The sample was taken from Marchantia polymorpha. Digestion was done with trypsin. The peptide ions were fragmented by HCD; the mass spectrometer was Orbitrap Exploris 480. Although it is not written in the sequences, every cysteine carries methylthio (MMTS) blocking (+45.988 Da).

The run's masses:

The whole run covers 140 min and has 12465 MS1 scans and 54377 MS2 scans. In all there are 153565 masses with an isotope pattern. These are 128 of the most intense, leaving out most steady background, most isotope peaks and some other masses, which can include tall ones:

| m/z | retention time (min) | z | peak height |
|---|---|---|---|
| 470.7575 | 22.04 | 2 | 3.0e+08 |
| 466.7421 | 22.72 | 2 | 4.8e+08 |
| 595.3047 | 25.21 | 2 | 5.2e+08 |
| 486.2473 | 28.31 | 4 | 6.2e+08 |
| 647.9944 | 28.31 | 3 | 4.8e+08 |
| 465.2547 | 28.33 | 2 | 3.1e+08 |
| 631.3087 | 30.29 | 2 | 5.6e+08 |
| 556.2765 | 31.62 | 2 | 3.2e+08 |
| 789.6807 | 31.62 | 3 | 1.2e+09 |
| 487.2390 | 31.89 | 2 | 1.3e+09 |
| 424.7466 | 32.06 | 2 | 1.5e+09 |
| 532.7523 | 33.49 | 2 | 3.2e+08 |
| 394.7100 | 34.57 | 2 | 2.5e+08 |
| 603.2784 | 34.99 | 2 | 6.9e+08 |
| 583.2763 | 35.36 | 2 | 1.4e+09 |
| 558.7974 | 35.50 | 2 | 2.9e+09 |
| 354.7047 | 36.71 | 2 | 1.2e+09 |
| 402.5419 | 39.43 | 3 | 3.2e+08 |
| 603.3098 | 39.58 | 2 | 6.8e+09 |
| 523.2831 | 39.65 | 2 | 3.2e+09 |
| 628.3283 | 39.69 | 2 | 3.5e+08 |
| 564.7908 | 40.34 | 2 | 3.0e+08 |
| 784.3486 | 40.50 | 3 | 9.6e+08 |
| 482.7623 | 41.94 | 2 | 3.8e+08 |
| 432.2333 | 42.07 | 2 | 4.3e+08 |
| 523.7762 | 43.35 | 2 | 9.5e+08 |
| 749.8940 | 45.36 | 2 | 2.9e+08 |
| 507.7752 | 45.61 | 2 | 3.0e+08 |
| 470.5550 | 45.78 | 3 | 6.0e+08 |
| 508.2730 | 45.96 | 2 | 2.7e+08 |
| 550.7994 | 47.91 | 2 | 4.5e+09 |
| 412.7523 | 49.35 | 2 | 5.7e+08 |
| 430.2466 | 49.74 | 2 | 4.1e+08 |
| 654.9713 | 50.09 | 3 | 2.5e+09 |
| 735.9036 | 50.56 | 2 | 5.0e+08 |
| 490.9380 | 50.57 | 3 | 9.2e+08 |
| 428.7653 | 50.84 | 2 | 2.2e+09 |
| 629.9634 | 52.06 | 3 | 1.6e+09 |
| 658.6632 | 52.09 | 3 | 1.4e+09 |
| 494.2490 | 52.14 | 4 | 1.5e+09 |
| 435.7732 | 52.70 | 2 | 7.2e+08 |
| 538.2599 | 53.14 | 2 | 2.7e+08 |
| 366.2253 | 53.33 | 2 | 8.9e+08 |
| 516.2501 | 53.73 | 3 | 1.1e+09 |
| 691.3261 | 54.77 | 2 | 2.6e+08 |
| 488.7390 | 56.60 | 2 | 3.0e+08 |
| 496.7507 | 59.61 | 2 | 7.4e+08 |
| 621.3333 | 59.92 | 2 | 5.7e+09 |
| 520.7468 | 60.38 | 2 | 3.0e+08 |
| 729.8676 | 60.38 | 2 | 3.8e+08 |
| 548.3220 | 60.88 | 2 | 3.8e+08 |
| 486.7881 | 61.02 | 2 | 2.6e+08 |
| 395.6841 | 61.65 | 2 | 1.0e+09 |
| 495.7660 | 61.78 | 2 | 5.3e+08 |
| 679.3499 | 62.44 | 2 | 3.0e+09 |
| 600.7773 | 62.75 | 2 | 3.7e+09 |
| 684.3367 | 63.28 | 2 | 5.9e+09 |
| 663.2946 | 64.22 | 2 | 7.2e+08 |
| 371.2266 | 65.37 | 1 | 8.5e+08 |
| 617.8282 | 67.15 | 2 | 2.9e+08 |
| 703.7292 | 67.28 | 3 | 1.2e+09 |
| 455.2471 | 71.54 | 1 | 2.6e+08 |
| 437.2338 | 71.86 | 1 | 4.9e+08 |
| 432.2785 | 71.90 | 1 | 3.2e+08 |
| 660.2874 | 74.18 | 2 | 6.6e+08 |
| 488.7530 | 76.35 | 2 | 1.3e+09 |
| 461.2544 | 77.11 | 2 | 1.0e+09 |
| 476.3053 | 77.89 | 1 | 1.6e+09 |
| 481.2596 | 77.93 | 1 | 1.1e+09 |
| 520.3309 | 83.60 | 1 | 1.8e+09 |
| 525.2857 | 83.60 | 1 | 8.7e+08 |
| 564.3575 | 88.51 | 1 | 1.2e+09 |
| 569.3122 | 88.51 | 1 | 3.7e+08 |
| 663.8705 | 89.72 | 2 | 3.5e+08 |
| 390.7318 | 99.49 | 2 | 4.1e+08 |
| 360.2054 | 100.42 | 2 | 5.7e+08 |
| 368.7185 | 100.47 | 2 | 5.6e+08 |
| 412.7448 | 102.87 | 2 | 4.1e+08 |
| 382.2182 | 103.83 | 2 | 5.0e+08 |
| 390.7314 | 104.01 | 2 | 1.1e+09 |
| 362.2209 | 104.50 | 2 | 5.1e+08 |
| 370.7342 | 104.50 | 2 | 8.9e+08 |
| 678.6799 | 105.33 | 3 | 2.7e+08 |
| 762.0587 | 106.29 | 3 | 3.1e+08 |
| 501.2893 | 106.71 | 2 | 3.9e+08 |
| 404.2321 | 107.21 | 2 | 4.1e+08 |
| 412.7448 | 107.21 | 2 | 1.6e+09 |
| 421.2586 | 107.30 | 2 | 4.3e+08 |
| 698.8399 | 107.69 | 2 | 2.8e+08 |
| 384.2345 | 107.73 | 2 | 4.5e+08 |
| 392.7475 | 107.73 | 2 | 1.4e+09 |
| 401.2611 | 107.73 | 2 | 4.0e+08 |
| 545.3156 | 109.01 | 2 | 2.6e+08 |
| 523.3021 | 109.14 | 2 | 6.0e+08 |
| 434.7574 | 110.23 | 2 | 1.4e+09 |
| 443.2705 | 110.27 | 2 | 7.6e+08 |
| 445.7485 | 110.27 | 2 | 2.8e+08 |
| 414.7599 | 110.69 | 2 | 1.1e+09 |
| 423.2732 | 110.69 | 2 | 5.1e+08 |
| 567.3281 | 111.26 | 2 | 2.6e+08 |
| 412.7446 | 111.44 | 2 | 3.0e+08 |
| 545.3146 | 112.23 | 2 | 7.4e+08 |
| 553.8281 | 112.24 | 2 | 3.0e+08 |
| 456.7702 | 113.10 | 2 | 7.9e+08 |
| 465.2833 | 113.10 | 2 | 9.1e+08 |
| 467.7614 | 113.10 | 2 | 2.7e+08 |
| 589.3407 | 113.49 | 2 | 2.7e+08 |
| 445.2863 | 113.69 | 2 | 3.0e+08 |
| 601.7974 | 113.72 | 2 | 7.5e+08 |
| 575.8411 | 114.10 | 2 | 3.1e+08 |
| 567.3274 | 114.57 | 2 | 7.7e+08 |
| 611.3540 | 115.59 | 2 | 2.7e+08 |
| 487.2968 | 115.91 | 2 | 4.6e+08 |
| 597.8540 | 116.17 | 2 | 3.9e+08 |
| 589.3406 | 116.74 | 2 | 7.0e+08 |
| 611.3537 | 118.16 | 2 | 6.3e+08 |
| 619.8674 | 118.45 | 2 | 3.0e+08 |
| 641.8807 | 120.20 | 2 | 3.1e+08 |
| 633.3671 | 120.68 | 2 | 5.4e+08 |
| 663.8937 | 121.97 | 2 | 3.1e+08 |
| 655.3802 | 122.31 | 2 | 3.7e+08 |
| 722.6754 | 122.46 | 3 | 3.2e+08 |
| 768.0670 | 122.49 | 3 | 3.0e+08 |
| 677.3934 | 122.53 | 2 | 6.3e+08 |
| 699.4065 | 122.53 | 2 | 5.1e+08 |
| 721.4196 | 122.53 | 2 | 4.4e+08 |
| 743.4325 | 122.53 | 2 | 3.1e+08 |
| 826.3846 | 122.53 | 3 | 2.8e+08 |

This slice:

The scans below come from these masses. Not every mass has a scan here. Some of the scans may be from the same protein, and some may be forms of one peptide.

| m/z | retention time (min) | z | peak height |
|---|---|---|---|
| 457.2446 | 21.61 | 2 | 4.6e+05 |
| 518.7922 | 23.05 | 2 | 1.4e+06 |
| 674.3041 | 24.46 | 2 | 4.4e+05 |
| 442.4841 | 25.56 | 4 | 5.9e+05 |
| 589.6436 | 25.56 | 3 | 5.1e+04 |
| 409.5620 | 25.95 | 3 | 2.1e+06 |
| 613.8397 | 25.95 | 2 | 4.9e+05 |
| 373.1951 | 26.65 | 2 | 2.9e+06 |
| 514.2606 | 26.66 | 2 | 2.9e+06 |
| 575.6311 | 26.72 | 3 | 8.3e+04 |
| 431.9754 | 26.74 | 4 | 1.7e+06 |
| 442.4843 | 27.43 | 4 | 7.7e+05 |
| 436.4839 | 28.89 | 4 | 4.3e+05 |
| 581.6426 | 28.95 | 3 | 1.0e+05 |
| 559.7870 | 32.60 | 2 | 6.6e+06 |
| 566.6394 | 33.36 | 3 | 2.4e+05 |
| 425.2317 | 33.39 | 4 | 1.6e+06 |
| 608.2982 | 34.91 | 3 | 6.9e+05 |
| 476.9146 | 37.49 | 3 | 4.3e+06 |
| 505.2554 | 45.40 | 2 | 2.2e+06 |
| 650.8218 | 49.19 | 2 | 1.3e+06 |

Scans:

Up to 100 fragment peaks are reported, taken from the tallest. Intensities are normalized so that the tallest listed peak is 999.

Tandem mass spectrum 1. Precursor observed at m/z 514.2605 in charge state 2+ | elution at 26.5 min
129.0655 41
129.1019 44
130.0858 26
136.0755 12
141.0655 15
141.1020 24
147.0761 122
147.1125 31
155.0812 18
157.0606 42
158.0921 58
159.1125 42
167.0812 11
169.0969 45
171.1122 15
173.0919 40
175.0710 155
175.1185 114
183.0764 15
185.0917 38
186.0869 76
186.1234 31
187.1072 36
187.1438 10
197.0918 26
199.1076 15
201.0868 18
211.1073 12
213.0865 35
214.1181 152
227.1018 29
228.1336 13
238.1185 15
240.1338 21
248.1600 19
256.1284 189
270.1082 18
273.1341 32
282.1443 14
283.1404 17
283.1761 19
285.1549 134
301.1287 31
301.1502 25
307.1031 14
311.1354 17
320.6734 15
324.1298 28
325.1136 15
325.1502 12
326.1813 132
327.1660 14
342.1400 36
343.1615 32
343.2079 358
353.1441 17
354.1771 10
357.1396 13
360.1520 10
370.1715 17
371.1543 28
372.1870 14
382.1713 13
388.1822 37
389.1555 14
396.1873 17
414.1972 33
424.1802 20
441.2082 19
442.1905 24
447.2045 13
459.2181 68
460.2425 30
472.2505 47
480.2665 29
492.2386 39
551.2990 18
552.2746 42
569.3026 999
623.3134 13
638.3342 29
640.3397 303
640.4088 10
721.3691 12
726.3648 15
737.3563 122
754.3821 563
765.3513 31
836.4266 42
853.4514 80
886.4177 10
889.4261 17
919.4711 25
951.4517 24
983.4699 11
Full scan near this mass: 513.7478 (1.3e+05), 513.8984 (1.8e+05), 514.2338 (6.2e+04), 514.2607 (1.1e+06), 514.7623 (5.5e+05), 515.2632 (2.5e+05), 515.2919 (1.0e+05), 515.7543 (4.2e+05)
Peaks accounted for: 175.12 y1, 343.21 y3, 472.25 y4, 569.30 y5, 285.15 y5++, 640.34 y6, 320.67 y6++, 754.38 y7, 853.45 y8, 175.07 b2, 388.18 b4, 459.22 b5, 158.09 y1-NH3, 326.18 y3-NH3, 552.27 y5-NH3, 623.31 y6-NH3, 737.36 y7-NH3, 836.43 y8-NH3, 157.06 b2-H2O, 256.13 b3-H2O, 370.17 b4-H2O, 371.15 b4-NH3, 441.21 b5-H2O, 442.19 b5-NH3, 147.08 a2, 141.10 internal AP-CO, 159.11 internal SV-CO, 169.10 internal AP, 186.09 internal NA, 186.12 internal VN-CO, 187.11 internal SV, 199.11 internal PE-CO, 214.12 internal VN, 227.10 internal PE, 283.14 internal NAP, 301.15 internal SVN, 372.19 internal SVNA
Putative IDs:
1. SSVNAPEPAR (0.99)
Protein: C2 NT-type domain-containing protein (AXG93_2884s1090, A0A176WNA3)

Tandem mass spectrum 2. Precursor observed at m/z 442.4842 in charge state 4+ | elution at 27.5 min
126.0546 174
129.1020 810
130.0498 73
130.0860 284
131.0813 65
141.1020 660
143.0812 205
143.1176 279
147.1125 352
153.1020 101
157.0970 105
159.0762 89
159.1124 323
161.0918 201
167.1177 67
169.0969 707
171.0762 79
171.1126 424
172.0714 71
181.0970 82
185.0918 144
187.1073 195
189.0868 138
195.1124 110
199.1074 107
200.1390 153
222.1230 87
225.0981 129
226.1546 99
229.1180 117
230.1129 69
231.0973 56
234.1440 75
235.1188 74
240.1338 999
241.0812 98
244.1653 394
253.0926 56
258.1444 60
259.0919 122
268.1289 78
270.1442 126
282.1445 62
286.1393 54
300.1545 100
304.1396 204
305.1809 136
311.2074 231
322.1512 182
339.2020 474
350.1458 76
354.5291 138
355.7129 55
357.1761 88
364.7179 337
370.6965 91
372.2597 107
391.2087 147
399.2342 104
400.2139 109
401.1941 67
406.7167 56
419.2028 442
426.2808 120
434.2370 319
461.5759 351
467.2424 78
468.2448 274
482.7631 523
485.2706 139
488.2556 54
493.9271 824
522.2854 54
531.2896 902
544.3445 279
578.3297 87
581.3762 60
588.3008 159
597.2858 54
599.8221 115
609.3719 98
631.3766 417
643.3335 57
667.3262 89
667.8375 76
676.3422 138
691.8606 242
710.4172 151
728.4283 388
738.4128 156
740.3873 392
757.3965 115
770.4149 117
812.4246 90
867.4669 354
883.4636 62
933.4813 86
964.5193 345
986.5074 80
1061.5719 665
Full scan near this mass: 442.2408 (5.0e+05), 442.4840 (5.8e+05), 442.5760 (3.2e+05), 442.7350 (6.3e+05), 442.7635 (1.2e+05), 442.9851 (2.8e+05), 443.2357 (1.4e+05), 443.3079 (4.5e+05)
Peaks accounted for: 147.11 y1, 234.14 y2, 305.18 y3, 770.41 y7, 867.47 y8, 434.24 y8++, 964.52 y9, 482.76 y9++, 1061.57 y10, 531.29 y10++, 354.53 y10+++, 599.82 y11++, 400.21 y11+++, 643.33 y12++, 691.86 y13++, 461.58 y13+++, 740.39 y14++, 493.93 y14+++, 370.70 y14++++, 187.11 b2, 488.26 b14+++, 129.10 y1-H2O, 130.09 y1-NH3, 522.29 y10-H2O++, 169.10 b2-H2O, 270.14 b3-H2O, 159.11 a2, 268.13 internal STP-H2O, 282.14 internal PPS, 286.14 internal STP, 304.14 internal PSH-H2O, 322.15 internal PSH, 419.20 internal PPSH
Putative IDs:
1. VSTPPSHPPPPRPDASK (0.99)
Protein: C2 NT-type domain-containing protein (AXG93_2884s1090, A0A176WNA3)

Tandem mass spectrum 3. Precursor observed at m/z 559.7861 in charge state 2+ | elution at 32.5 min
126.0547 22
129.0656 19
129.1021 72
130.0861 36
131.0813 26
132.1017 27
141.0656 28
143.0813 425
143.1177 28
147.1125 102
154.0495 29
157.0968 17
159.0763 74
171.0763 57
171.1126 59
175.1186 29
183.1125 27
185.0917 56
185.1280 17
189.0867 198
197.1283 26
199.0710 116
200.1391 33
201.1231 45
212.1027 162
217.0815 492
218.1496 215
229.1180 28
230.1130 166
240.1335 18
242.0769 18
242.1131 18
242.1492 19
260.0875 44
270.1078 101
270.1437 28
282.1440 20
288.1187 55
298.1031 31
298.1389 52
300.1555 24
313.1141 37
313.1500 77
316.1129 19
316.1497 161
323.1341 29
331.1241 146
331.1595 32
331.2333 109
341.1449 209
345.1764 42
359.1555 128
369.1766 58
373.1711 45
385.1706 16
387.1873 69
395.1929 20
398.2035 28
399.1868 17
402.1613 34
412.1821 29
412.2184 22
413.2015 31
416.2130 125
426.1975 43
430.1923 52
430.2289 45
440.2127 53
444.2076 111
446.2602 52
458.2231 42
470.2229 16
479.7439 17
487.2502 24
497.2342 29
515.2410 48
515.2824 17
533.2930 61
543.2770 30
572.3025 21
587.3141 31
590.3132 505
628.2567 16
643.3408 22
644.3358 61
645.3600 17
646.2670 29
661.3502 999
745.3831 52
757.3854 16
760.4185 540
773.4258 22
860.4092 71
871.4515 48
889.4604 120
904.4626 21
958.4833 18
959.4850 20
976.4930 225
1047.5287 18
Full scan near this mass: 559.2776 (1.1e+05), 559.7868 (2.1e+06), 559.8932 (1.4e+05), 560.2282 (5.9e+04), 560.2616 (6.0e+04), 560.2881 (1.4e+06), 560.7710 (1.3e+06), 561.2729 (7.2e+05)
Peaks accounted for: 147.11 y1, 218.15 y2, 331.23 y3, 446.26 y4, 533.29 y5, 590.31 y6, 661.35 y7, 760.42 y8, 889.46 y9, 976.49 y10, 1047.53 y11, 143.08 b2, 230.11 b3, 359.16 b4, 458.22 b5, 129.10 y1-H2O, 130.09 y1-NH3, 200.14 y2-H2O, 201.12 y2-NH3, 515.28 y5-H2O, 572.30 y6-H2O, 643.34 y7-H2O, 871.45 y9-H2O, 958.48 y10-H2O, 479.74 y10-H2O++, 212.10 b3-H2O, 341.14 b4-H2O, 440.21 b5-H2O, 331.16 a4, 430.23 a5, 129.07 internal AG, 131.08 internal AS-CO, 141.07 internal AS-H2O, 143.12 internal VA-CO, 159.08 internal AS, 171.11 internal VA, 185.13 internal IA, 189.09 internal SE-CO, 199.07 internal SE-H2O, 217.08 internal SE, 229.12 internal EV, 242.08 internal GSD-H2O, 260.09 internal GSD, 270.11 internal ASE-H2O, 282.14 internal EVA-H2O, 288.12 internal ASE, 298.14 internal SEV-H2O, 300.16 internal EVA, 316.15 internal SEV, 331.12 internal AGSD, 373.17 internal GSDI, 387.19 internal ASEV, 959.49 y10-H2O isotope
Putative IDs:
1. AASEVAGSDIAK (0.99)
Protein: C2 NT-type domain-containing protein (AXG93_2884s1090, A0A176WNA3)

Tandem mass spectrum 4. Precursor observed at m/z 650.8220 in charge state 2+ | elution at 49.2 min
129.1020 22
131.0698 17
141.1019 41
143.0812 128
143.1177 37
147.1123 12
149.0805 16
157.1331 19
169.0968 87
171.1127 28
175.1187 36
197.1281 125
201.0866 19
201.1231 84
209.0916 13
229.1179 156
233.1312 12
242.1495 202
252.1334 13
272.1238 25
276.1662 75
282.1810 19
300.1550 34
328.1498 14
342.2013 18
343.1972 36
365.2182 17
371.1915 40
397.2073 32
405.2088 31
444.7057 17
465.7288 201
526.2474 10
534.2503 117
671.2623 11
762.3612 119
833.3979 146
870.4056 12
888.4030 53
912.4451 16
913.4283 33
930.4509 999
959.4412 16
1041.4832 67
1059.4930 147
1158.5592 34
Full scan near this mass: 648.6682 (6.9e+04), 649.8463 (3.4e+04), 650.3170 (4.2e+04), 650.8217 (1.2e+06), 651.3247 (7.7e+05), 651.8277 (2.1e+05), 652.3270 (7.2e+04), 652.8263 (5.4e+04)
Peaks accounted for: 175.12 y1, 276.17 y2, 405.21 y3, 534.25 y4, 762.36 y6, 833.40 y7, 930.45 y8, 465.73 y8++, 1059.49 y9, 1158.56 y10, 143.08 b2, 242.15 b3, 371.19 b4, 912.45 y8-H2O, 913.43 y8-NH3, 1041.48 y9-H2O, 343.20 a4, 141.10 internal PA-CO, 143.12 internal AV-CO, 169.10 internal PA, 171.11 internal AV, 201.12 internal VE-CO, 229.12 internal VE, 282.18 internal PAL, 300.16 internal AVE, 397.21 internal AVEP, 526.25 internal PALDE
Putative IDs:
1. AAVEPALDEETR (0.99)
Protein: C2 NT-type domain-containing protein (AXG93_2884s1090, A0A176WNA3)

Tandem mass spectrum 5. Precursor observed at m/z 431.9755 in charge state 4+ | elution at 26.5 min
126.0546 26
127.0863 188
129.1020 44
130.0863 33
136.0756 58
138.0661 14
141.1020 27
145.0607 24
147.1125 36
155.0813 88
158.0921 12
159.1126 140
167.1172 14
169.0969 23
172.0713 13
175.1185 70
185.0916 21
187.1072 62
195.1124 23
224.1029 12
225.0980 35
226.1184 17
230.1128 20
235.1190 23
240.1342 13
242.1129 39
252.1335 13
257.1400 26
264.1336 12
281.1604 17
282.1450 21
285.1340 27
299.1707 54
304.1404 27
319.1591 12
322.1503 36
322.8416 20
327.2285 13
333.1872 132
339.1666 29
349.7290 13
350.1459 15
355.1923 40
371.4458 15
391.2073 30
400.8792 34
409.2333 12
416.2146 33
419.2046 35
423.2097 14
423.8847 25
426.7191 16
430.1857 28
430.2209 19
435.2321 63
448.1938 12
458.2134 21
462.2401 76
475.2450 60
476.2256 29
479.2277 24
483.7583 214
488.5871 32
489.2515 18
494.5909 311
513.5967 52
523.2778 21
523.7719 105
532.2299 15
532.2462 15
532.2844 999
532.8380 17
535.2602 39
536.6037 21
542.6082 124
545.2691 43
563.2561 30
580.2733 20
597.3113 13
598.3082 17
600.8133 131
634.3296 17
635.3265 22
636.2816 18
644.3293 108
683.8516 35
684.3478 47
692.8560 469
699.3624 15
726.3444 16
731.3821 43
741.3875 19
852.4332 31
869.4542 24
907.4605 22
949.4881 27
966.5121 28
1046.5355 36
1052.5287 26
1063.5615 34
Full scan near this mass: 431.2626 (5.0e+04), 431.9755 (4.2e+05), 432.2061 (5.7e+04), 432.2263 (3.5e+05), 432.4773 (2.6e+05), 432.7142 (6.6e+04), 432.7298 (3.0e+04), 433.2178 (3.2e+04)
Peaks accounted for: 175.12 y1, 333.19 y3, 545.27 y5, 869.45 y8, 435.23 y8++, 966.51 y9, 483.76 y9++, 322.84 y9+++, 1063.56 y10, 532.28 y10++, 355.19 y10+++, 600.81 y11++, 400.88 y11+++, 644.33 y12++, 692.86 y13++, 462.24 y13+++, 741.39 y14++, 494.59 y14+++, 513.60 y15+++, 542.61 y16+++, 187.11 b2, 488.59 b15+++, 158.09 y1-NH3, 264.13 y5-H2O++, 852.43 y8-NH3, 426.72 y8-NH3++, 949.49 y9-NH3, 475.25 y9-NH3++, 1046.54 y10-NH3, 523.28 y10-H2O++, 523.77 y10-NH3++, 635.33 y12-H2O++, 683.85 y13-H2O++, 169.10 b2-H2O, 226.12 b3-H2O, 159.11 a2, 127.09 internal GP-CO, 145.06 internal SG, 155.08 internal GP, 167.12 internal PP-CO, 185.09 internal PS, 195.11 internal PP, 224.10 internal SGP-H2O, 225.10 internal SH, 235.12 internal HP, 242.11 internal SGP, 252.13 internal GPP, 282.15 internal PPS, 304.14 internal PSH-H2O, 322.15 internal PSH, 339.17 internal SGPP, 419.20 internal PPSH, 634.33 internal PPARPD, 684.35 y13-H2O++ isotope
Putative IDs:
1. VSGPPSHPPPARPDASR (0.99)
Protein: C2 NT-type domain-containing protein (AXG93_2884s1090, A0A176WNA3)

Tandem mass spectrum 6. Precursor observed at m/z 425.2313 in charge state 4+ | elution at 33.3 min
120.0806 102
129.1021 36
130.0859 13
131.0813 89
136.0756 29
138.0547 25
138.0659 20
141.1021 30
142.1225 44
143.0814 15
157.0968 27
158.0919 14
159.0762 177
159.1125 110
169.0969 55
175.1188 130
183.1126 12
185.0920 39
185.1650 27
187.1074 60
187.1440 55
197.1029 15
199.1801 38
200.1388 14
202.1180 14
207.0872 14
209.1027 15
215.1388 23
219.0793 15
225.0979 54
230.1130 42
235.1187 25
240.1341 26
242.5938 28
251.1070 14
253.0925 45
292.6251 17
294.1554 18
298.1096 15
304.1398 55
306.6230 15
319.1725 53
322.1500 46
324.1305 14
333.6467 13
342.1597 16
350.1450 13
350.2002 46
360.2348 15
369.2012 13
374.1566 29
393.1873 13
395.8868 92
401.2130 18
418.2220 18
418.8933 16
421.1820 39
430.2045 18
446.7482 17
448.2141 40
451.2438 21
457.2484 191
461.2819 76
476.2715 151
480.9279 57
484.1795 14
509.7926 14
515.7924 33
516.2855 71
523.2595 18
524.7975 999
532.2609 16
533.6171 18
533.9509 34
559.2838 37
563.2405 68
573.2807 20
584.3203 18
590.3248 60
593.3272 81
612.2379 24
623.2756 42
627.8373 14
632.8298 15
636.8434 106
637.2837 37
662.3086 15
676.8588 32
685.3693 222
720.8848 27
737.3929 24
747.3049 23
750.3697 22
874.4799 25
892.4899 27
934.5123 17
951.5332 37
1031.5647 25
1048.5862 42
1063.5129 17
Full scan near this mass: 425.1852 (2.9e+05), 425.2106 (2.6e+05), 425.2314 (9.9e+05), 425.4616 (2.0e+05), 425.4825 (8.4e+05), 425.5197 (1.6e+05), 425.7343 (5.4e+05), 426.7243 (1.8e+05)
Peaks accounted for: 175.12 y1, 401.21 y3, 951.53 y8, 476.27 y8++, 1048.59 y9, 524.80 y9++, 350.20 y9+++, 593.33 y10++, 395.89 y10+++, 636.84 y11++, 685.37 y12++, 457.25 y12+++, 720.88 y13++, 480.93 y13+++, 533.62 y15+++, 187.11 b2, 158.09 y1-NH3, 319.17 y5-NH3++, 934.51 y8-NH3, 1031.56 y9-NH3, 515.79 y9-H2O++, 516.29 y9-NH3++, 584.32 y10-H2O++, 627.84 y11-H2O++, 676.86 y12-NH3++, 169.10 b2-H2O, 240.13 b3-H2O, 159.11 a2, 131.08 internal SA-CO, 143.08 internal AA, 157.10 internal PS-CO, 159.08 internal SA, 185.09 internal PS, 197.10 internal SH-CO, 207.09 internal SH-H2O, 225.10 internal SH, 230.11 internal SAA, 235.12 internal HP, 304.14 internal PSH-H2O, 322.15 internal PSH, 393.19 internal APSH, 533.95 y15+++ isotope
Putative IDs:
1. VSAAPSHPPLSPRPER (0.99)
Protein: C2 NT-type domain-containing protein (AXG93_2884s1090, A0A176WNA3)

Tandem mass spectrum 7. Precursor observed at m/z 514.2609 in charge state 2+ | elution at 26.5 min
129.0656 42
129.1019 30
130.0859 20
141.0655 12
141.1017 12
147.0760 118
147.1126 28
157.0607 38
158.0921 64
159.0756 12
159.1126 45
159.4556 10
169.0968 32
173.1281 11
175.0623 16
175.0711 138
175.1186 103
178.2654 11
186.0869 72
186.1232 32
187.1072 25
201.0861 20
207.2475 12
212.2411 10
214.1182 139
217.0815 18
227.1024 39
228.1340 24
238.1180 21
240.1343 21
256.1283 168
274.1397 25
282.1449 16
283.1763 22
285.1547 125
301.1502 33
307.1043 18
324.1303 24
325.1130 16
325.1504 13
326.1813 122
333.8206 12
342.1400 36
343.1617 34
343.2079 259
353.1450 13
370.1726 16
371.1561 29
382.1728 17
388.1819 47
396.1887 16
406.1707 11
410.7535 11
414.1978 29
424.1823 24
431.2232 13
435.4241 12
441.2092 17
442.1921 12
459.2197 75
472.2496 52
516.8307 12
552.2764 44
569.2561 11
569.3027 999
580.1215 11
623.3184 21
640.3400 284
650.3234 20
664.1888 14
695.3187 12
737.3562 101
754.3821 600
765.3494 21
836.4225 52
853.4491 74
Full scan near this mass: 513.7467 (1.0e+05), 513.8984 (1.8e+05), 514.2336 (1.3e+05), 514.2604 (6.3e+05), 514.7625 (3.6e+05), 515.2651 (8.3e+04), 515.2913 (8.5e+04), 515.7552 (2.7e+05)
The same precursor as scan 1 and at about the same time. The peaks in common include that scan's y1, y3, y4, y5, y5++, y6, y7 and y8.
Peaks accounted for: 175.12 y1, 343.21 y3, 472.25 y4, 569.30 y5, 285.15 y5++, 640.34 y6, 754.38 y7, 853.45 y8, 175.07 b2, 274.14 b3, 388.18 b4, 459.22 b5, 158.09 y1-NH3, 326.18 y3-NH3, 552.28 y5-NH3, 623.32 y6-NH3, 737.36 y7-NH3, 836.42 y8-NH3, 157.06 b2-H2O, 256.13 b3-H2O, 370.17 b4-H2O, 371.16 b4-NH3, 441.21 b5-H2O, 442.19 b5-NH3, 147.08 a2, 431.22 a5, 141.10 internal AP-CO, 159.11 internal SV-CO, 169.10 internal AP, 186.09 internal NA, 186.12 internal VN-CO, 187.11 internal SV, 214.12 internal VN, 227.10 internal PE, 301.15 internal SVN
Putative IDs:
1. SSVNAPEPAR (0.99)
Protein: C2 NT-type domain-containing protein (AXG93_2884s1090, A0A176WNA3)

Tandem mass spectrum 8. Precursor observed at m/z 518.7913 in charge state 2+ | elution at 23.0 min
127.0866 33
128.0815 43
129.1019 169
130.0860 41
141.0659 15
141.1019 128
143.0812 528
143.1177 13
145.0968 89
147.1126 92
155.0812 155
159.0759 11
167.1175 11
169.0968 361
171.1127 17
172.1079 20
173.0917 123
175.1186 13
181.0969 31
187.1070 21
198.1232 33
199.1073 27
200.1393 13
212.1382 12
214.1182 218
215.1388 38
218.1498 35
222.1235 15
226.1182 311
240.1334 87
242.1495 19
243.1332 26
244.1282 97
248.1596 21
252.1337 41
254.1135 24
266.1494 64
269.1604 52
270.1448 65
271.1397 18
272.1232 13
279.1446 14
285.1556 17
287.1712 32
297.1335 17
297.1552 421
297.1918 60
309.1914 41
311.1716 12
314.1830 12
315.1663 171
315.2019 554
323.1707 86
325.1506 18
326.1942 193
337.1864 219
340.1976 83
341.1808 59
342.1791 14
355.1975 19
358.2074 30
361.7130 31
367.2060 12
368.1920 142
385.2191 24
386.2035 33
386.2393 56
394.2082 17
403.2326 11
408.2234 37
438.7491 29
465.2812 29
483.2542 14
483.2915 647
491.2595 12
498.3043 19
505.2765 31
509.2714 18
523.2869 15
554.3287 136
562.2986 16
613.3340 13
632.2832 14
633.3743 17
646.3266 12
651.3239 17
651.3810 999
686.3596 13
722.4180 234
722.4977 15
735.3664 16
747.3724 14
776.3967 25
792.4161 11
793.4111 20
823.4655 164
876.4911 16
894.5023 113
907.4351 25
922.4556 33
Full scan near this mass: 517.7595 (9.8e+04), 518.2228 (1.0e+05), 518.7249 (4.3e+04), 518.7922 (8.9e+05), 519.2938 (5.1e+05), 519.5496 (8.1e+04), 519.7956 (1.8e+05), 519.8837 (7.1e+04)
Peaks accounted for: 147.11 y1, 218.15 y2, 315.20 y3, 386.24 y4, 483.29 y5, 554.33 y6, 651.38 y7, 326.19 y7++, 722.42 y8, 361.71 y8++, 823.47 y9, 894.50 y10, 143.08 b2, 214.12 b3, 315.17 b4, 386.20 b5, 483.25 b6, 129.10 y1-H2O, 130.09 y1-NH3, 200.14 y2-H2O, 297.19 y3-H2O, 403.23 y9-H2O++, 876.49 y10-H2O, 438.75 y10-H2O++, 297.16 b4-H2O, 368.19 b5-H2O, 287.17 a4, 358.21 a5, 141.10 internal AP-CO, 145.10 internal AT-CO, 155.08 internal AT-H2O, 169.10 internal AP, 173.09 internal AT, 226.12 internal AAT-H2O, 240.13 internal APA, 244.13 internal AAT, 252.13 internal TAP-H2O, 266.15 internal PAP, 270.14 internal TAP, 337.19 internal APAP, 341.18 internal ATAP, 505.28 internal PAPAPA
Putative IDs:
1. AAATAPAPAPAK (0.99)
Protein: C2 NT-type domain-containing protein (AXG93_2884s1090, A0A176WNA3)

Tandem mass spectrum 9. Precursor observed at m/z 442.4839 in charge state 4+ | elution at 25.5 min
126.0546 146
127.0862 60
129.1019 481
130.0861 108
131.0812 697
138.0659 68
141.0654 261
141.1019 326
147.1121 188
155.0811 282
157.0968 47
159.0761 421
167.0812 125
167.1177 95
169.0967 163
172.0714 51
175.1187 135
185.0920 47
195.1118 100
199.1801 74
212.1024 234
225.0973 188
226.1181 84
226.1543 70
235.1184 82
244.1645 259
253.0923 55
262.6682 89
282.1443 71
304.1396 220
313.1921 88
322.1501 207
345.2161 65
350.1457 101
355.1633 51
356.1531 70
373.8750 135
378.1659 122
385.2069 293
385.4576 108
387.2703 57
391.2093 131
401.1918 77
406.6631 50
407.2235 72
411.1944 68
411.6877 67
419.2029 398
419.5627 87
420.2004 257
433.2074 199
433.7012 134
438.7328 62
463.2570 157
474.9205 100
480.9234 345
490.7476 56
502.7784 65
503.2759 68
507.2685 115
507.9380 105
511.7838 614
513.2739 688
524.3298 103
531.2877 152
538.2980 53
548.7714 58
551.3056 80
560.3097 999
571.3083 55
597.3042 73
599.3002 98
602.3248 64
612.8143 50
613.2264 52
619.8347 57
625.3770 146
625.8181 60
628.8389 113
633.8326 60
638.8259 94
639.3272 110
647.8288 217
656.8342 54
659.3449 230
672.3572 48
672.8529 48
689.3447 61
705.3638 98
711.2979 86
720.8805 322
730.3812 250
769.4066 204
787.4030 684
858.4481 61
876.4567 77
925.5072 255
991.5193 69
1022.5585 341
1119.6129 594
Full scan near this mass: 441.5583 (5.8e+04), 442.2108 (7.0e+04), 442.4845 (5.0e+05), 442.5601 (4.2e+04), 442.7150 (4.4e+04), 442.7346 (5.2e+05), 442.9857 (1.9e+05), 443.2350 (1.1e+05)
Peaks accounted for: 147.11 y1, 244.16 y2, 345.22 y3, 571.31 y5, 925.51 y8, 463.26 y8++, 1022.56 y9, 511.78 y9++, 1119.61 y10, 560.31 y10++, 373.88 y10+++, 628.84 y11++, 419.56 y11+++, 672.36 y12++, 720.88 y13++, 480.92 y13+++, 769.41 y14++, 513.27 y14+++, 385.21 y14++++, 159.08 b2, 129.10 y1-H2O, 130.09 y1-NH3, 226.15 y2-H2O, 502.78 y9-H2O++, 551.31 y10-H2O++, 619.83 y11-H2O++, 141.07 b2-H2O, 212.10 b3-H2O, 638.83 b13-NH3++, 131.08 a2, 141.10 internal AP-CO, 157.10 internal PS-CO, 167.08 internal PS-H2O, 167.12 internal PP-CO, 169.10 internal AP, 185.09 internal PS, 195.11 internal PP, 225.10 internal SH, 235.12 internal HP, 282.14 internal PPS, 304.14 internal PSH-H2O, 322.15 internal PSH, 419.20 internal PPSH, 385.46 y14++++ isotope, 503.28 y9-H2O++ isotope, 639.33 b13-NH3++ isotope, 672.85 y12++ isotope
Putative IDs:
1. ASAPPSHPPPTRPETPK (0.99)
Protein: C2 NT-type domain-containing protein (AXG93_2884s1090, A0A176WNA3)

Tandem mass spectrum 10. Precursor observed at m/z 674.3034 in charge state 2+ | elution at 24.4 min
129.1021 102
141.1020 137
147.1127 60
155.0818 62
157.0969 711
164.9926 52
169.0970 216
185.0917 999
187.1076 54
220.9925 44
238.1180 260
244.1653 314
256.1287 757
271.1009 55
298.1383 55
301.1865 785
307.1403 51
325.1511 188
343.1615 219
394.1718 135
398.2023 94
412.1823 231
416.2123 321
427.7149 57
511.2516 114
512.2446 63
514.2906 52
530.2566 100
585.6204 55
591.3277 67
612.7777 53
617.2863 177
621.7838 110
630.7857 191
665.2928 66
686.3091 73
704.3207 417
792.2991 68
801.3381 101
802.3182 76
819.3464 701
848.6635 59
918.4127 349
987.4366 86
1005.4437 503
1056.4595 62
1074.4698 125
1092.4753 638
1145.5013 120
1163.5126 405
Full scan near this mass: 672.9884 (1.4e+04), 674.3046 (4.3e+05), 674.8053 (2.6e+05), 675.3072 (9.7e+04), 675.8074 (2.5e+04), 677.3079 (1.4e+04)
Peaks accounted for: 147.11 y1, 244.17 y2, 301.19 y3, 416.21 y4, 530.26 y5, 617.29 y6, 704.32 y7, 819.35 y8, 918.41 y9, 1005.44 y10, 1092.48 y11, 1163.51 y12, 630.79 y13++, 185.09 b2, 256.13 b3, 343.16 b4, 129.10 y1-H2O, 398.20 y4-H2O, 686.31 y7-H2O, 801.34 y8-H2O, 802.32 y8-NH3, 987.44 y10-H2O, 1074.47 y11-H2O, 1145.50 y12-H2O, 621.78 y13-H2O++, 238.12 b3-H2O, 325.15 b4-H2O, 412.18 b5-H2O, 511.25 b6-H2O, 157.10 a2, 665.29 precursor-H2O++, 141.10 internal PA-CO, 155.08 internal GP, 169.10 internal PA, 187.11 internal SV
Putative IDs:
1. SPASSVDSSNN(+0.98)GPK (0.98)
Protein: C2 NT-type domain-containing protein (AXG93_2884s1090, A0A176WNA3)

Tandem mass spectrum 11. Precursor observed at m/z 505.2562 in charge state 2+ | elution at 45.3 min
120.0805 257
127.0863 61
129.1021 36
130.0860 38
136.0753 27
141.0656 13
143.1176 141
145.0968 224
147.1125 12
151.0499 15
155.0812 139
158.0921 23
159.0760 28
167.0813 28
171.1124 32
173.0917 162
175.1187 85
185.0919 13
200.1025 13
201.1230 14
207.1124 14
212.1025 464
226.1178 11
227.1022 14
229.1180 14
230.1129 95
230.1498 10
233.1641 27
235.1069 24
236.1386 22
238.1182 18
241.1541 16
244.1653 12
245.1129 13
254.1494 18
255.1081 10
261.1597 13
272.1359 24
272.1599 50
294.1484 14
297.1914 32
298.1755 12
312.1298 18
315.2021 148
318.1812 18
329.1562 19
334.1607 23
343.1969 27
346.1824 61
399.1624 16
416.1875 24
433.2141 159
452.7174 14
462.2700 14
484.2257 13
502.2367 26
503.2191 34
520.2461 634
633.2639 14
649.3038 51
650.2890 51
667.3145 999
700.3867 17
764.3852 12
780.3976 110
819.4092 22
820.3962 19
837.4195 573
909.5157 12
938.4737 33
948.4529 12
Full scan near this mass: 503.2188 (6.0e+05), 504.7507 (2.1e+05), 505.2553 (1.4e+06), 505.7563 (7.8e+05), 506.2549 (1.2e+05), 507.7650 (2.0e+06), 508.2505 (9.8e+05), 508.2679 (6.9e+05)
Peaks accounted for: 175.12 y1, 346.18 y3, 433.21 y4, 520.25 y5, 667.31 y6, 334.16 y6++, 780.40 y7, 837.42 y8, 938.47 y9, 173.09 b2, 230.11 b3, 343.20 b4, 158.09 y1-NH3, 272.14 y2-NH3, 329.16 y3-NH3, 416.19 y4-NH3, 502.24 y5-H2O, 503.22 y5-NH3, 649.30 y6-H2O, 650.29 y6-NH3, 819.41 y8-H2O, 820.40 y8-NH3, 155.08 b2-H2O, 212.10 b3-H2O, 145.10 a2, 315.20 a4, 141.07 internal TG-H2O, 143.12 internal GL-CO, 159.08 internal TG, 171.11 internal GL, 207.11 internal FS-CO, 233.16 internal LF-CO, 235.11 internal FS, 254.15 internal TGL-H2O, 261.16 internal LF, 272.16 internal TGL, 318.18 internal GLF, 120.08 imm F
Putative IDs:
1. ATGLFSSGNR (0.99)
Protein: C2 NT-type domain-containing protein (AXG93_2884s1090, A0A176WNA3)

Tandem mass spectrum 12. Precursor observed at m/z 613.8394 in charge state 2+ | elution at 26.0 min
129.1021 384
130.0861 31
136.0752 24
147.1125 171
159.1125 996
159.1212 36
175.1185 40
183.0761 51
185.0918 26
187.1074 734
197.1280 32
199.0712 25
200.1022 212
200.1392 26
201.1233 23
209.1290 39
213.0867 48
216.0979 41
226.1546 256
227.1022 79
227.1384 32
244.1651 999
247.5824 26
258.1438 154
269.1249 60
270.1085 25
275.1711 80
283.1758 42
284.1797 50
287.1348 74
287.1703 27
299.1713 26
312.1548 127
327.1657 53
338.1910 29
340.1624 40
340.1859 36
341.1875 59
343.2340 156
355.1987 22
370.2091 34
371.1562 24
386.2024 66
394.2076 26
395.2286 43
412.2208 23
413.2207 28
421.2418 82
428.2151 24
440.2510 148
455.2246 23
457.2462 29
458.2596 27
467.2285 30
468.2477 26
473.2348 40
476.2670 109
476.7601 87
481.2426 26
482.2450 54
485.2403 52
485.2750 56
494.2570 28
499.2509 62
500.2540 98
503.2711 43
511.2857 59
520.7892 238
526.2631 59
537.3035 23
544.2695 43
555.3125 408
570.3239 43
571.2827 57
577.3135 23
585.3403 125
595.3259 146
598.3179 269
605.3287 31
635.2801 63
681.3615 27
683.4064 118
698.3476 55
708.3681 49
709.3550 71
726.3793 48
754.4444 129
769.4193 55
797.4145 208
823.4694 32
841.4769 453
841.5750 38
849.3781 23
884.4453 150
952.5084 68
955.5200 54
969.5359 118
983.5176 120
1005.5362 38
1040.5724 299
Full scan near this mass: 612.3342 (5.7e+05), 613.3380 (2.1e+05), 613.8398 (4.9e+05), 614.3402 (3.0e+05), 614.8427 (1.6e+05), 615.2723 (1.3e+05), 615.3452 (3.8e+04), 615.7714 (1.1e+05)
Peaks accounted for: 147.11 y1, 244.17 y2, 343.23 y3, 458.26 y4, 555.31 y5, 683.41 y6, 754.44 y7, 841.48 y8, 421.24 y8++, 969.54 y9, 485.28 y9++, 1040.57 y10, 520.79 y10++, 570.32 y11++, 187.11 b2, 258.14 b3, 386.20 b4, 473.23 b5, 544.27 b6, 769.42 b8, 884.45 b9, 983.52 b10, 129.10 y1-H2O, 130.09 y1-NH3, 226.15 y2-H2O, 227.14 y2-NH3, 440.25 y4-H2O, 537.30 y5-H2O, 823.47 y8-H2O, 952.51 y9-NH3, 476.27 y9-H2O++, 476.76 y9-NH3++, 455.22 b5-H2O, 526.26 b6-H2O, 159.11 a2, 955.52 a10, 605.33 precursor-NH3++, 185.09 internal PD-CO, 197.13 internal VP, 200.10 internal AQ, 200.14 internal AK, 213.09 internal PD, 216.10 internal QS, 269.12 internal AQS-H2O, 287.13 internal AQS, 287.17 internal SAK, 299.17 internal VAQ, 312.15 internal PDV, 412.22 internal AKPD
Putative IDs:
1. SVAQSAKPDVPK (0.99)
Protein: C2 NT-type domain-containing protein (AXG93_2884s1090, A0A176WNA3)

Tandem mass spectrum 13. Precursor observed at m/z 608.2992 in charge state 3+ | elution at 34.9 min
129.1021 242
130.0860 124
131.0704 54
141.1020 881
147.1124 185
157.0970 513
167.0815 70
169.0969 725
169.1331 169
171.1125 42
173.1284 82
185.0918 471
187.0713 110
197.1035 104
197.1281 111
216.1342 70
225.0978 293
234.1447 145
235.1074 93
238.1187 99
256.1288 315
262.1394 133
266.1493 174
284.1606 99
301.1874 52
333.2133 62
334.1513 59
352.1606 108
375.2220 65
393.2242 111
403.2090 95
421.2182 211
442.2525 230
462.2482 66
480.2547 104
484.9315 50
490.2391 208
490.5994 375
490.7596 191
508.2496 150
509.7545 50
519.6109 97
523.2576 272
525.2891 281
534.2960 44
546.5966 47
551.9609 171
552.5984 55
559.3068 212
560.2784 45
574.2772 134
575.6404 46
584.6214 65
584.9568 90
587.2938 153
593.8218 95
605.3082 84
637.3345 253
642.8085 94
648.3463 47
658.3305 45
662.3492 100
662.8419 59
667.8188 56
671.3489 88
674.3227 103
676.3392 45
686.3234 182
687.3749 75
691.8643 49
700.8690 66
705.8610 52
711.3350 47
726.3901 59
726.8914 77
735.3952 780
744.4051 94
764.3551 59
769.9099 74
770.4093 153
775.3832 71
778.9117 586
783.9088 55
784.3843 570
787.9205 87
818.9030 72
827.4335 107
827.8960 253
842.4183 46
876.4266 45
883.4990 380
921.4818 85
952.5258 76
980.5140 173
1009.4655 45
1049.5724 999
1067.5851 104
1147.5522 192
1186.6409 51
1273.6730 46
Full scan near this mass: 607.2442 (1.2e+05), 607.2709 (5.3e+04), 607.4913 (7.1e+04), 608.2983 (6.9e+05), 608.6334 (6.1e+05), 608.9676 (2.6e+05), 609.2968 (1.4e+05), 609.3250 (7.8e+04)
Peaks accounted for: 147.11 y1, 234.14 y2, 333.21 y3, 559.31 y5, 883.50 y8, 442.25 y8++, 1147.55 y10, 574.28 y10++, 642.81 y11++, 686.32 y12++, 784.38 y14++, 523.26 y14+++, 827.90 y15++, 876.43 y16++, 584.62 y16+++, 169.10 b2, 256.13 b3, 676.34 b7, 129.10 y1-H2O, 130.09 y1-NH3, 216.13 y2-H2O, 952.53 y9-H3PO4, 1049.57 y10-H3PO4, 525.29 y10-H3PO4++, 1186.64 y11-H3PO4, 593.82 y11-H3PO4++, 1273.67 y12-H3PO4, 637.33 y12-H3PO4++, 735.40 y14-H3PO4++, 775.38 y14-H2O++, 778.91 y15-H3PO4++, 827.43 y16-H3PO4++, 238.12 b3-H2O, 658.33 b7-H2O, 842.42 b9-H3PO4, 141.10 a2, 648.35 a7, 575.64 precursor-H3PO4+++, 157.10 internal PS-CO, 167.08 internal PS-H2O, 169.13 internal PV-CO, 185.09 internal PS, 197.10 internal SH-CO, 197.13 internal PV, 225.10 internal SH, 266.15 internal SPV-H2O, 284.16 internal SPV, 421.22 internal PVSH, 584.96 y16+++ isotope
Putative IDs:
1. APSPVSHPS(+79.97)PARPEVSK (0.99)
Protein: C2 NT-type domain-containing protein (AXG93_2884s1090, A0A176WNA3)

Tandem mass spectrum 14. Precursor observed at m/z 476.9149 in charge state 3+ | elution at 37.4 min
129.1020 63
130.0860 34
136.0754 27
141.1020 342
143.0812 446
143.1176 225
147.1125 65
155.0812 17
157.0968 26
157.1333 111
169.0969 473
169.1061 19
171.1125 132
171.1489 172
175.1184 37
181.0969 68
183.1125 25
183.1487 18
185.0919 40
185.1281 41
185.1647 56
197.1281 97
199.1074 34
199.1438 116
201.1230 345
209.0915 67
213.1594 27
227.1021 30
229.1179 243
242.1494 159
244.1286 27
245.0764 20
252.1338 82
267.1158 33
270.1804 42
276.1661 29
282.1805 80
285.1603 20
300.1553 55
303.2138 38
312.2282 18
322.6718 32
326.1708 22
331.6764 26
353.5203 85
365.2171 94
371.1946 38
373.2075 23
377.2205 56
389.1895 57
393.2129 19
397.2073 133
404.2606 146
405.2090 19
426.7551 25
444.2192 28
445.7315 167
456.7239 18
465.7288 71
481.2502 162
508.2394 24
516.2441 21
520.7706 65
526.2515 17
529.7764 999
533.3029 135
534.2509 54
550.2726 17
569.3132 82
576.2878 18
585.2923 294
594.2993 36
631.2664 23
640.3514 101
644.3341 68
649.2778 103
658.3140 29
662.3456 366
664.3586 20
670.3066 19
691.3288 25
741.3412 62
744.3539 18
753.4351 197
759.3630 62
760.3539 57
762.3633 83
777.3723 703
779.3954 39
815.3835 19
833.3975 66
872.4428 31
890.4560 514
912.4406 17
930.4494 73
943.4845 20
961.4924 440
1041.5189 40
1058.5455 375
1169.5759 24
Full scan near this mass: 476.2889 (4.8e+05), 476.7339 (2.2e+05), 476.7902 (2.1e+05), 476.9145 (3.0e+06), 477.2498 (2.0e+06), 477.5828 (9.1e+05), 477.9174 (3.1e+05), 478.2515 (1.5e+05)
Relative to scan 4, the neutral mass is about 128.09 Da heavier. Shared peaks include that scan's b2, b3 and b4. Moved by the same mass: scan 4's y1 to 303.21 (y2 here), y2 to 404.26 (y3 here), y3 to 533.30 (y4 here), y4 to 662.35 (y5 here), y6 to 890.46 (y7 here).
Peaks accounted for: 147.11 y1, 303.21 y2, 404.26 y3, 533.30 y4, 662.35 y5, 331.68 y5++, 777.37 y6, 389.19 y6++, 890.46 y7, 445.73 y7++, 961.49 y8, 481.25 y8++, 1058.55 y9, 529.78 y9++, 594.30 y10++, 143.08 b2, 242.15 b3, 371.19 b4, 129.10 y1-H2O, 130.09 y1-NH3, 644.33 y5-H2O, 322.67 y5-H2O++, 759.36 y6-H2O, 872.44 y7-H2O, 943.48 y8-H2O, 1041.52 y9-NH3, 520.77 y9-H2O++, 1169.58 y10-H2O, 585.29 y10-H2O++, 141.10 internal PA-CO, 143.12 internal AV-CO, 157.13 internal AL-CO, 169.10 internal PA, 171.11 internal AV, 185.13 internal AL, 199.11 internal EP-CO, 201.12 internal VE-CO, 209.09 internal EP-H2O, 227.10 internal EP, 229.12 internal VE, 245.08 internal DE, 282.18 internal PAL, 300.16 internal AVE, 326.17 internal VEP, 397.21 internal AVEP, 516.24 internal EETR, 526.25 internal PALDE
Putative IDs:
1. AAVEPALDEETRK (0.99)
Protein: C2 NT-type domain-containing protein (AXG93_2884s1090, A0A176WNA3)

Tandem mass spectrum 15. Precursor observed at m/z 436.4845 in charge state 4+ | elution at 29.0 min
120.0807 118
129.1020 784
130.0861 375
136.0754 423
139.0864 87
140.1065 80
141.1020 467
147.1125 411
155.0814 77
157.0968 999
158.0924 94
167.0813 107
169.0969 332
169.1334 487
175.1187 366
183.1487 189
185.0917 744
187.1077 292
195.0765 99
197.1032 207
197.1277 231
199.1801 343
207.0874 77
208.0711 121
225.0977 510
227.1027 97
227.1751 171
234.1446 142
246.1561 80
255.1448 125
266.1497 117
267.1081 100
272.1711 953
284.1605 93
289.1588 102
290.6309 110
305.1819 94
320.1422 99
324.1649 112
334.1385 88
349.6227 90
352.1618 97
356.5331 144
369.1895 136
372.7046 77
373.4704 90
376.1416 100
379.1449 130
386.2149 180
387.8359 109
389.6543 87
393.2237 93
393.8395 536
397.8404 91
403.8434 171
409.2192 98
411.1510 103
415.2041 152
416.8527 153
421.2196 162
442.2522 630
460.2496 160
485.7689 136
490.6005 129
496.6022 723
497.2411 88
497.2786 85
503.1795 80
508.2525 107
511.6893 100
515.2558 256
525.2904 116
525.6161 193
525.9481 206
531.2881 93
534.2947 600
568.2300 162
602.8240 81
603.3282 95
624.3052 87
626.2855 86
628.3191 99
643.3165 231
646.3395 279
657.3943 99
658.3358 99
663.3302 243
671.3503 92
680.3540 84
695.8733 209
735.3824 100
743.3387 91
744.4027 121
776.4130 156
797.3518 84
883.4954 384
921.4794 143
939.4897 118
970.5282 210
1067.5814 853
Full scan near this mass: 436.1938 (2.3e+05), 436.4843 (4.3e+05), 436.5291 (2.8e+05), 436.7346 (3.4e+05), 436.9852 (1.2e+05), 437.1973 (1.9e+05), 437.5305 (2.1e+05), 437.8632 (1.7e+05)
Against scan 13, this peptide measures about 79.97 Da lighter. Recurring here: that scan's b2, y1, y2, y8 and y8++. Moved by the same mass, divided by the ion's charge: scan 13's y10 to 1067.58, y10++ to 534.29, y11++ to 602.82, y12++ to 646.34, y14++ to 744.40.
Peaks accounted for: 147.11 y1, 234.14 y2, 883.50 y8, 442.25 y8++, 970.53 y9, 485.77 y9++, 1067.58 y10, 534.29 y10++, 356.53 y10+++, 602.82 y11++, 646.34 y12++, 695.87 y13++, 744.40 y14++, 496.60 y14+++, 372.70 y14++++, 525.62 y15+++, 169.10 b2, 129.10 y1-H2O, 130.09 y1-NH3, 525.29 y10-H2O++, 658.34 b7-H2O, 141.10 a2, 266.15 internal SPV-H2O, 284.16 internal SPV, 324.16 internal VSH, 421.22 internal PVSH, 525.95 y15+++ isotope, 603.33 y11++ isotope
Putative IDs:
1. APSPVSHPSPARPEVSK (0.99)
Protein: C2 NT-type domain-containing protein (AXG93_2884s1090, A0A176WNA3)

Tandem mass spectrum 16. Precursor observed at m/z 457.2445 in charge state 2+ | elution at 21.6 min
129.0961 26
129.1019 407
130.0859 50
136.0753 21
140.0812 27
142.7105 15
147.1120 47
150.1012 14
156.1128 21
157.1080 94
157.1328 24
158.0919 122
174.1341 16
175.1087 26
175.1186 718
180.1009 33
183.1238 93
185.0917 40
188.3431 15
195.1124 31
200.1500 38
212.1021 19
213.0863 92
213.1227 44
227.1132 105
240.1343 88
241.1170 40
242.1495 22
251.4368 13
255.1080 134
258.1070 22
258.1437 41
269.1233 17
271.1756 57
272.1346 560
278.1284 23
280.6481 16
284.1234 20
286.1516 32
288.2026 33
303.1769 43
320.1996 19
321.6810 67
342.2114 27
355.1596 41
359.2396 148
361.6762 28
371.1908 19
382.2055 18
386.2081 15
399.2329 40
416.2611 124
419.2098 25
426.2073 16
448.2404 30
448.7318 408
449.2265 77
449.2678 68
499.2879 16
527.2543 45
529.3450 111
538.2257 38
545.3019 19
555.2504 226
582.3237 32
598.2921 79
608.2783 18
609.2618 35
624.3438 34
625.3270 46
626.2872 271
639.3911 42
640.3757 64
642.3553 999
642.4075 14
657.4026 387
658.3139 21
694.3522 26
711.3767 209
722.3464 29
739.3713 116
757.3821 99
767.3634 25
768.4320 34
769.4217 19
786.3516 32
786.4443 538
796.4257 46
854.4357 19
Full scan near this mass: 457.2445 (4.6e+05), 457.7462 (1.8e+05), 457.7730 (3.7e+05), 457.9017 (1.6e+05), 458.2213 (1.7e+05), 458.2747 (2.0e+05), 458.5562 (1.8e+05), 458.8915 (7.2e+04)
Peaks accounted for: 175.12 y1, 288.20 y2, 359.24 y3, 545.30 y5, 642.36 y6, 321.68 y6++, 757.38 y7, 272.13 b2, 426.21 b4, 555.25 b5, 278.13 b5++, 626.29 b6, 739.37 b7, 157.11 y1-H2O, 158.09 y1-NH3, 271.18 y2-NH3, 342.21 y3-NH3, 624.34 y6-H2O, 625.33 y6-NH3, 255.11 b2-NH3, 538.23 b5-NH3, 269.12 b5-H2O++, 608.28 b6-H2O, 609.26 b6-NH3, 722.35 b7-NH3, 361.68 b7-NH3++, 527.25 a5, 598.29 a6, 711.38 a7, 448.24 precursor-H2O++, 448.73 precursor-NH3++, 185.09 internal DP-CO, 213.09 internal DP, 258.11 internal GEA, 284.12 internal PGE, 355.16 internal PGEA, 371.19 internal GEAL
Putative IDs:
1. RDPGEALR (0.99)
Protein: C2 NT-type domain-containing protein (AXG93_2884s1090, A0A176WNA3)
Likely co-fragmented peptide: KEQILQR (2+), giving 258.14 b2, 303.18 y2, 416.26 y3, 499.29 b4, 529.35 y4, 657.40 y5, 786.44 y6

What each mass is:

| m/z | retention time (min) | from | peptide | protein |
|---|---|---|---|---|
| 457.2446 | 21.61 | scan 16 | RDPGEALR | C2 NT-type domain-containing protein (A0A176WNA3) |
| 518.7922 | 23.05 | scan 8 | AAATAPAPAPAK | C2 NT-type domain-containing protein (A0A176WNA3) |
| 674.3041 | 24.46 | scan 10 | SPASSVDSSNN(+0.98)GPK | C2 NT-type domain-containing protein (A0A176WNA3) |
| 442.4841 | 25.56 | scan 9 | ASAPPSHPPPTRPETPK | C2 NT-type domain-containing protein (A0A176WNA3) |
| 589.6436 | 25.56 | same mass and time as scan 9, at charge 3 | ASAPPSHPPPTRPETPK | C2 NT-type domain-containing protein (A0A176WNA3) |
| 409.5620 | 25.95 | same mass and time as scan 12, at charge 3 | SVAQSAKPDVPK | C2 NT-type domain-containing protein (A0A176WNA3) |
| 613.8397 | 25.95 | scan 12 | SVAQSAKPDVPK | C2 NT-type domain-containing protein (A0A176WNA3) |
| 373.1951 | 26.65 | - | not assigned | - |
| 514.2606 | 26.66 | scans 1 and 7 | SSVNAPEPAR | C2 NT-type domain-containing protein (A0A176WNA3) |
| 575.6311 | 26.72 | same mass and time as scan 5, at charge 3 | VSGPPSHPPPARPDASR | C2 NT-type domain-containing protein (A0A176WNA3) |
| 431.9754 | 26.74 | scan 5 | VSGPPSHPPPARPDASR | C2 NT-type domain-containing protein (A0A176WNA3) |
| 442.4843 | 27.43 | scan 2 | VSTPPSHPPPPRPDASK | C2 NT-type domain-containing protein (A0A176WNA3) |
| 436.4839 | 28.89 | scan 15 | APSPVSHPSPARPEVSK | C2 NT-type domain-containing protein (A0A176WNA3) |
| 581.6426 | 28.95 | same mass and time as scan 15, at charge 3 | APSPVSHPSPARPEVSK | C2 NT-type domain-containing protein (A0A176WNA3) |
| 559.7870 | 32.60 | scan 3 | AASEVAGSDIAK | C2 NT-type domain-containing protein (A0A176WNA3) |
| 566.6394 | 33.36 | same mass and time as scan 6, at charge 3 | VSAAPSHPPLSPRPER | C2 NT-type domain-containing protein (A0A176WNA3) |
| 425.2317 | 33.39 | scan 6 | VSAAPSHPPLSPRPER | C2 NT-type domain-containing protein (A0A176WNA3) |
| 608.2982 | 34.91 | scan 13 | APSPVSHPS(+79.97)PARPEVSK | C2 NT-type domain-containing protein (A0A176WNA3) |
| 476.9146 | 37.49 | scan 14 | AAVEPALDEETRK | C2 NT-type domain-containing protein (A0A176WNA3) |
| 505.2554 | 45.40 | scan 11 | ATGLFSSGNR | C2 NT-type domain-containing protein (A0A176WNA3) |
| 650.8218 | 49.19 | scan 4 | AAVEPALDEETR | C2 NT-type domain-containing protein (A0A176WNA3) |

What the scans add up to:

- Scans 1, 2, 3, 4, 5, 6, 7, 8, 9, 10, 11, 12, 13, 14, 15 and 16: 14 peptides of C2 NT-type domain-containing protein (AXG93_2884s1090, A0A176WNA3). These scans cover residues 173-184, 192-204, 255-271, 290-356, 362-373, 399-406, 421-444, 496-505 and 553-564 of its 1434 residues.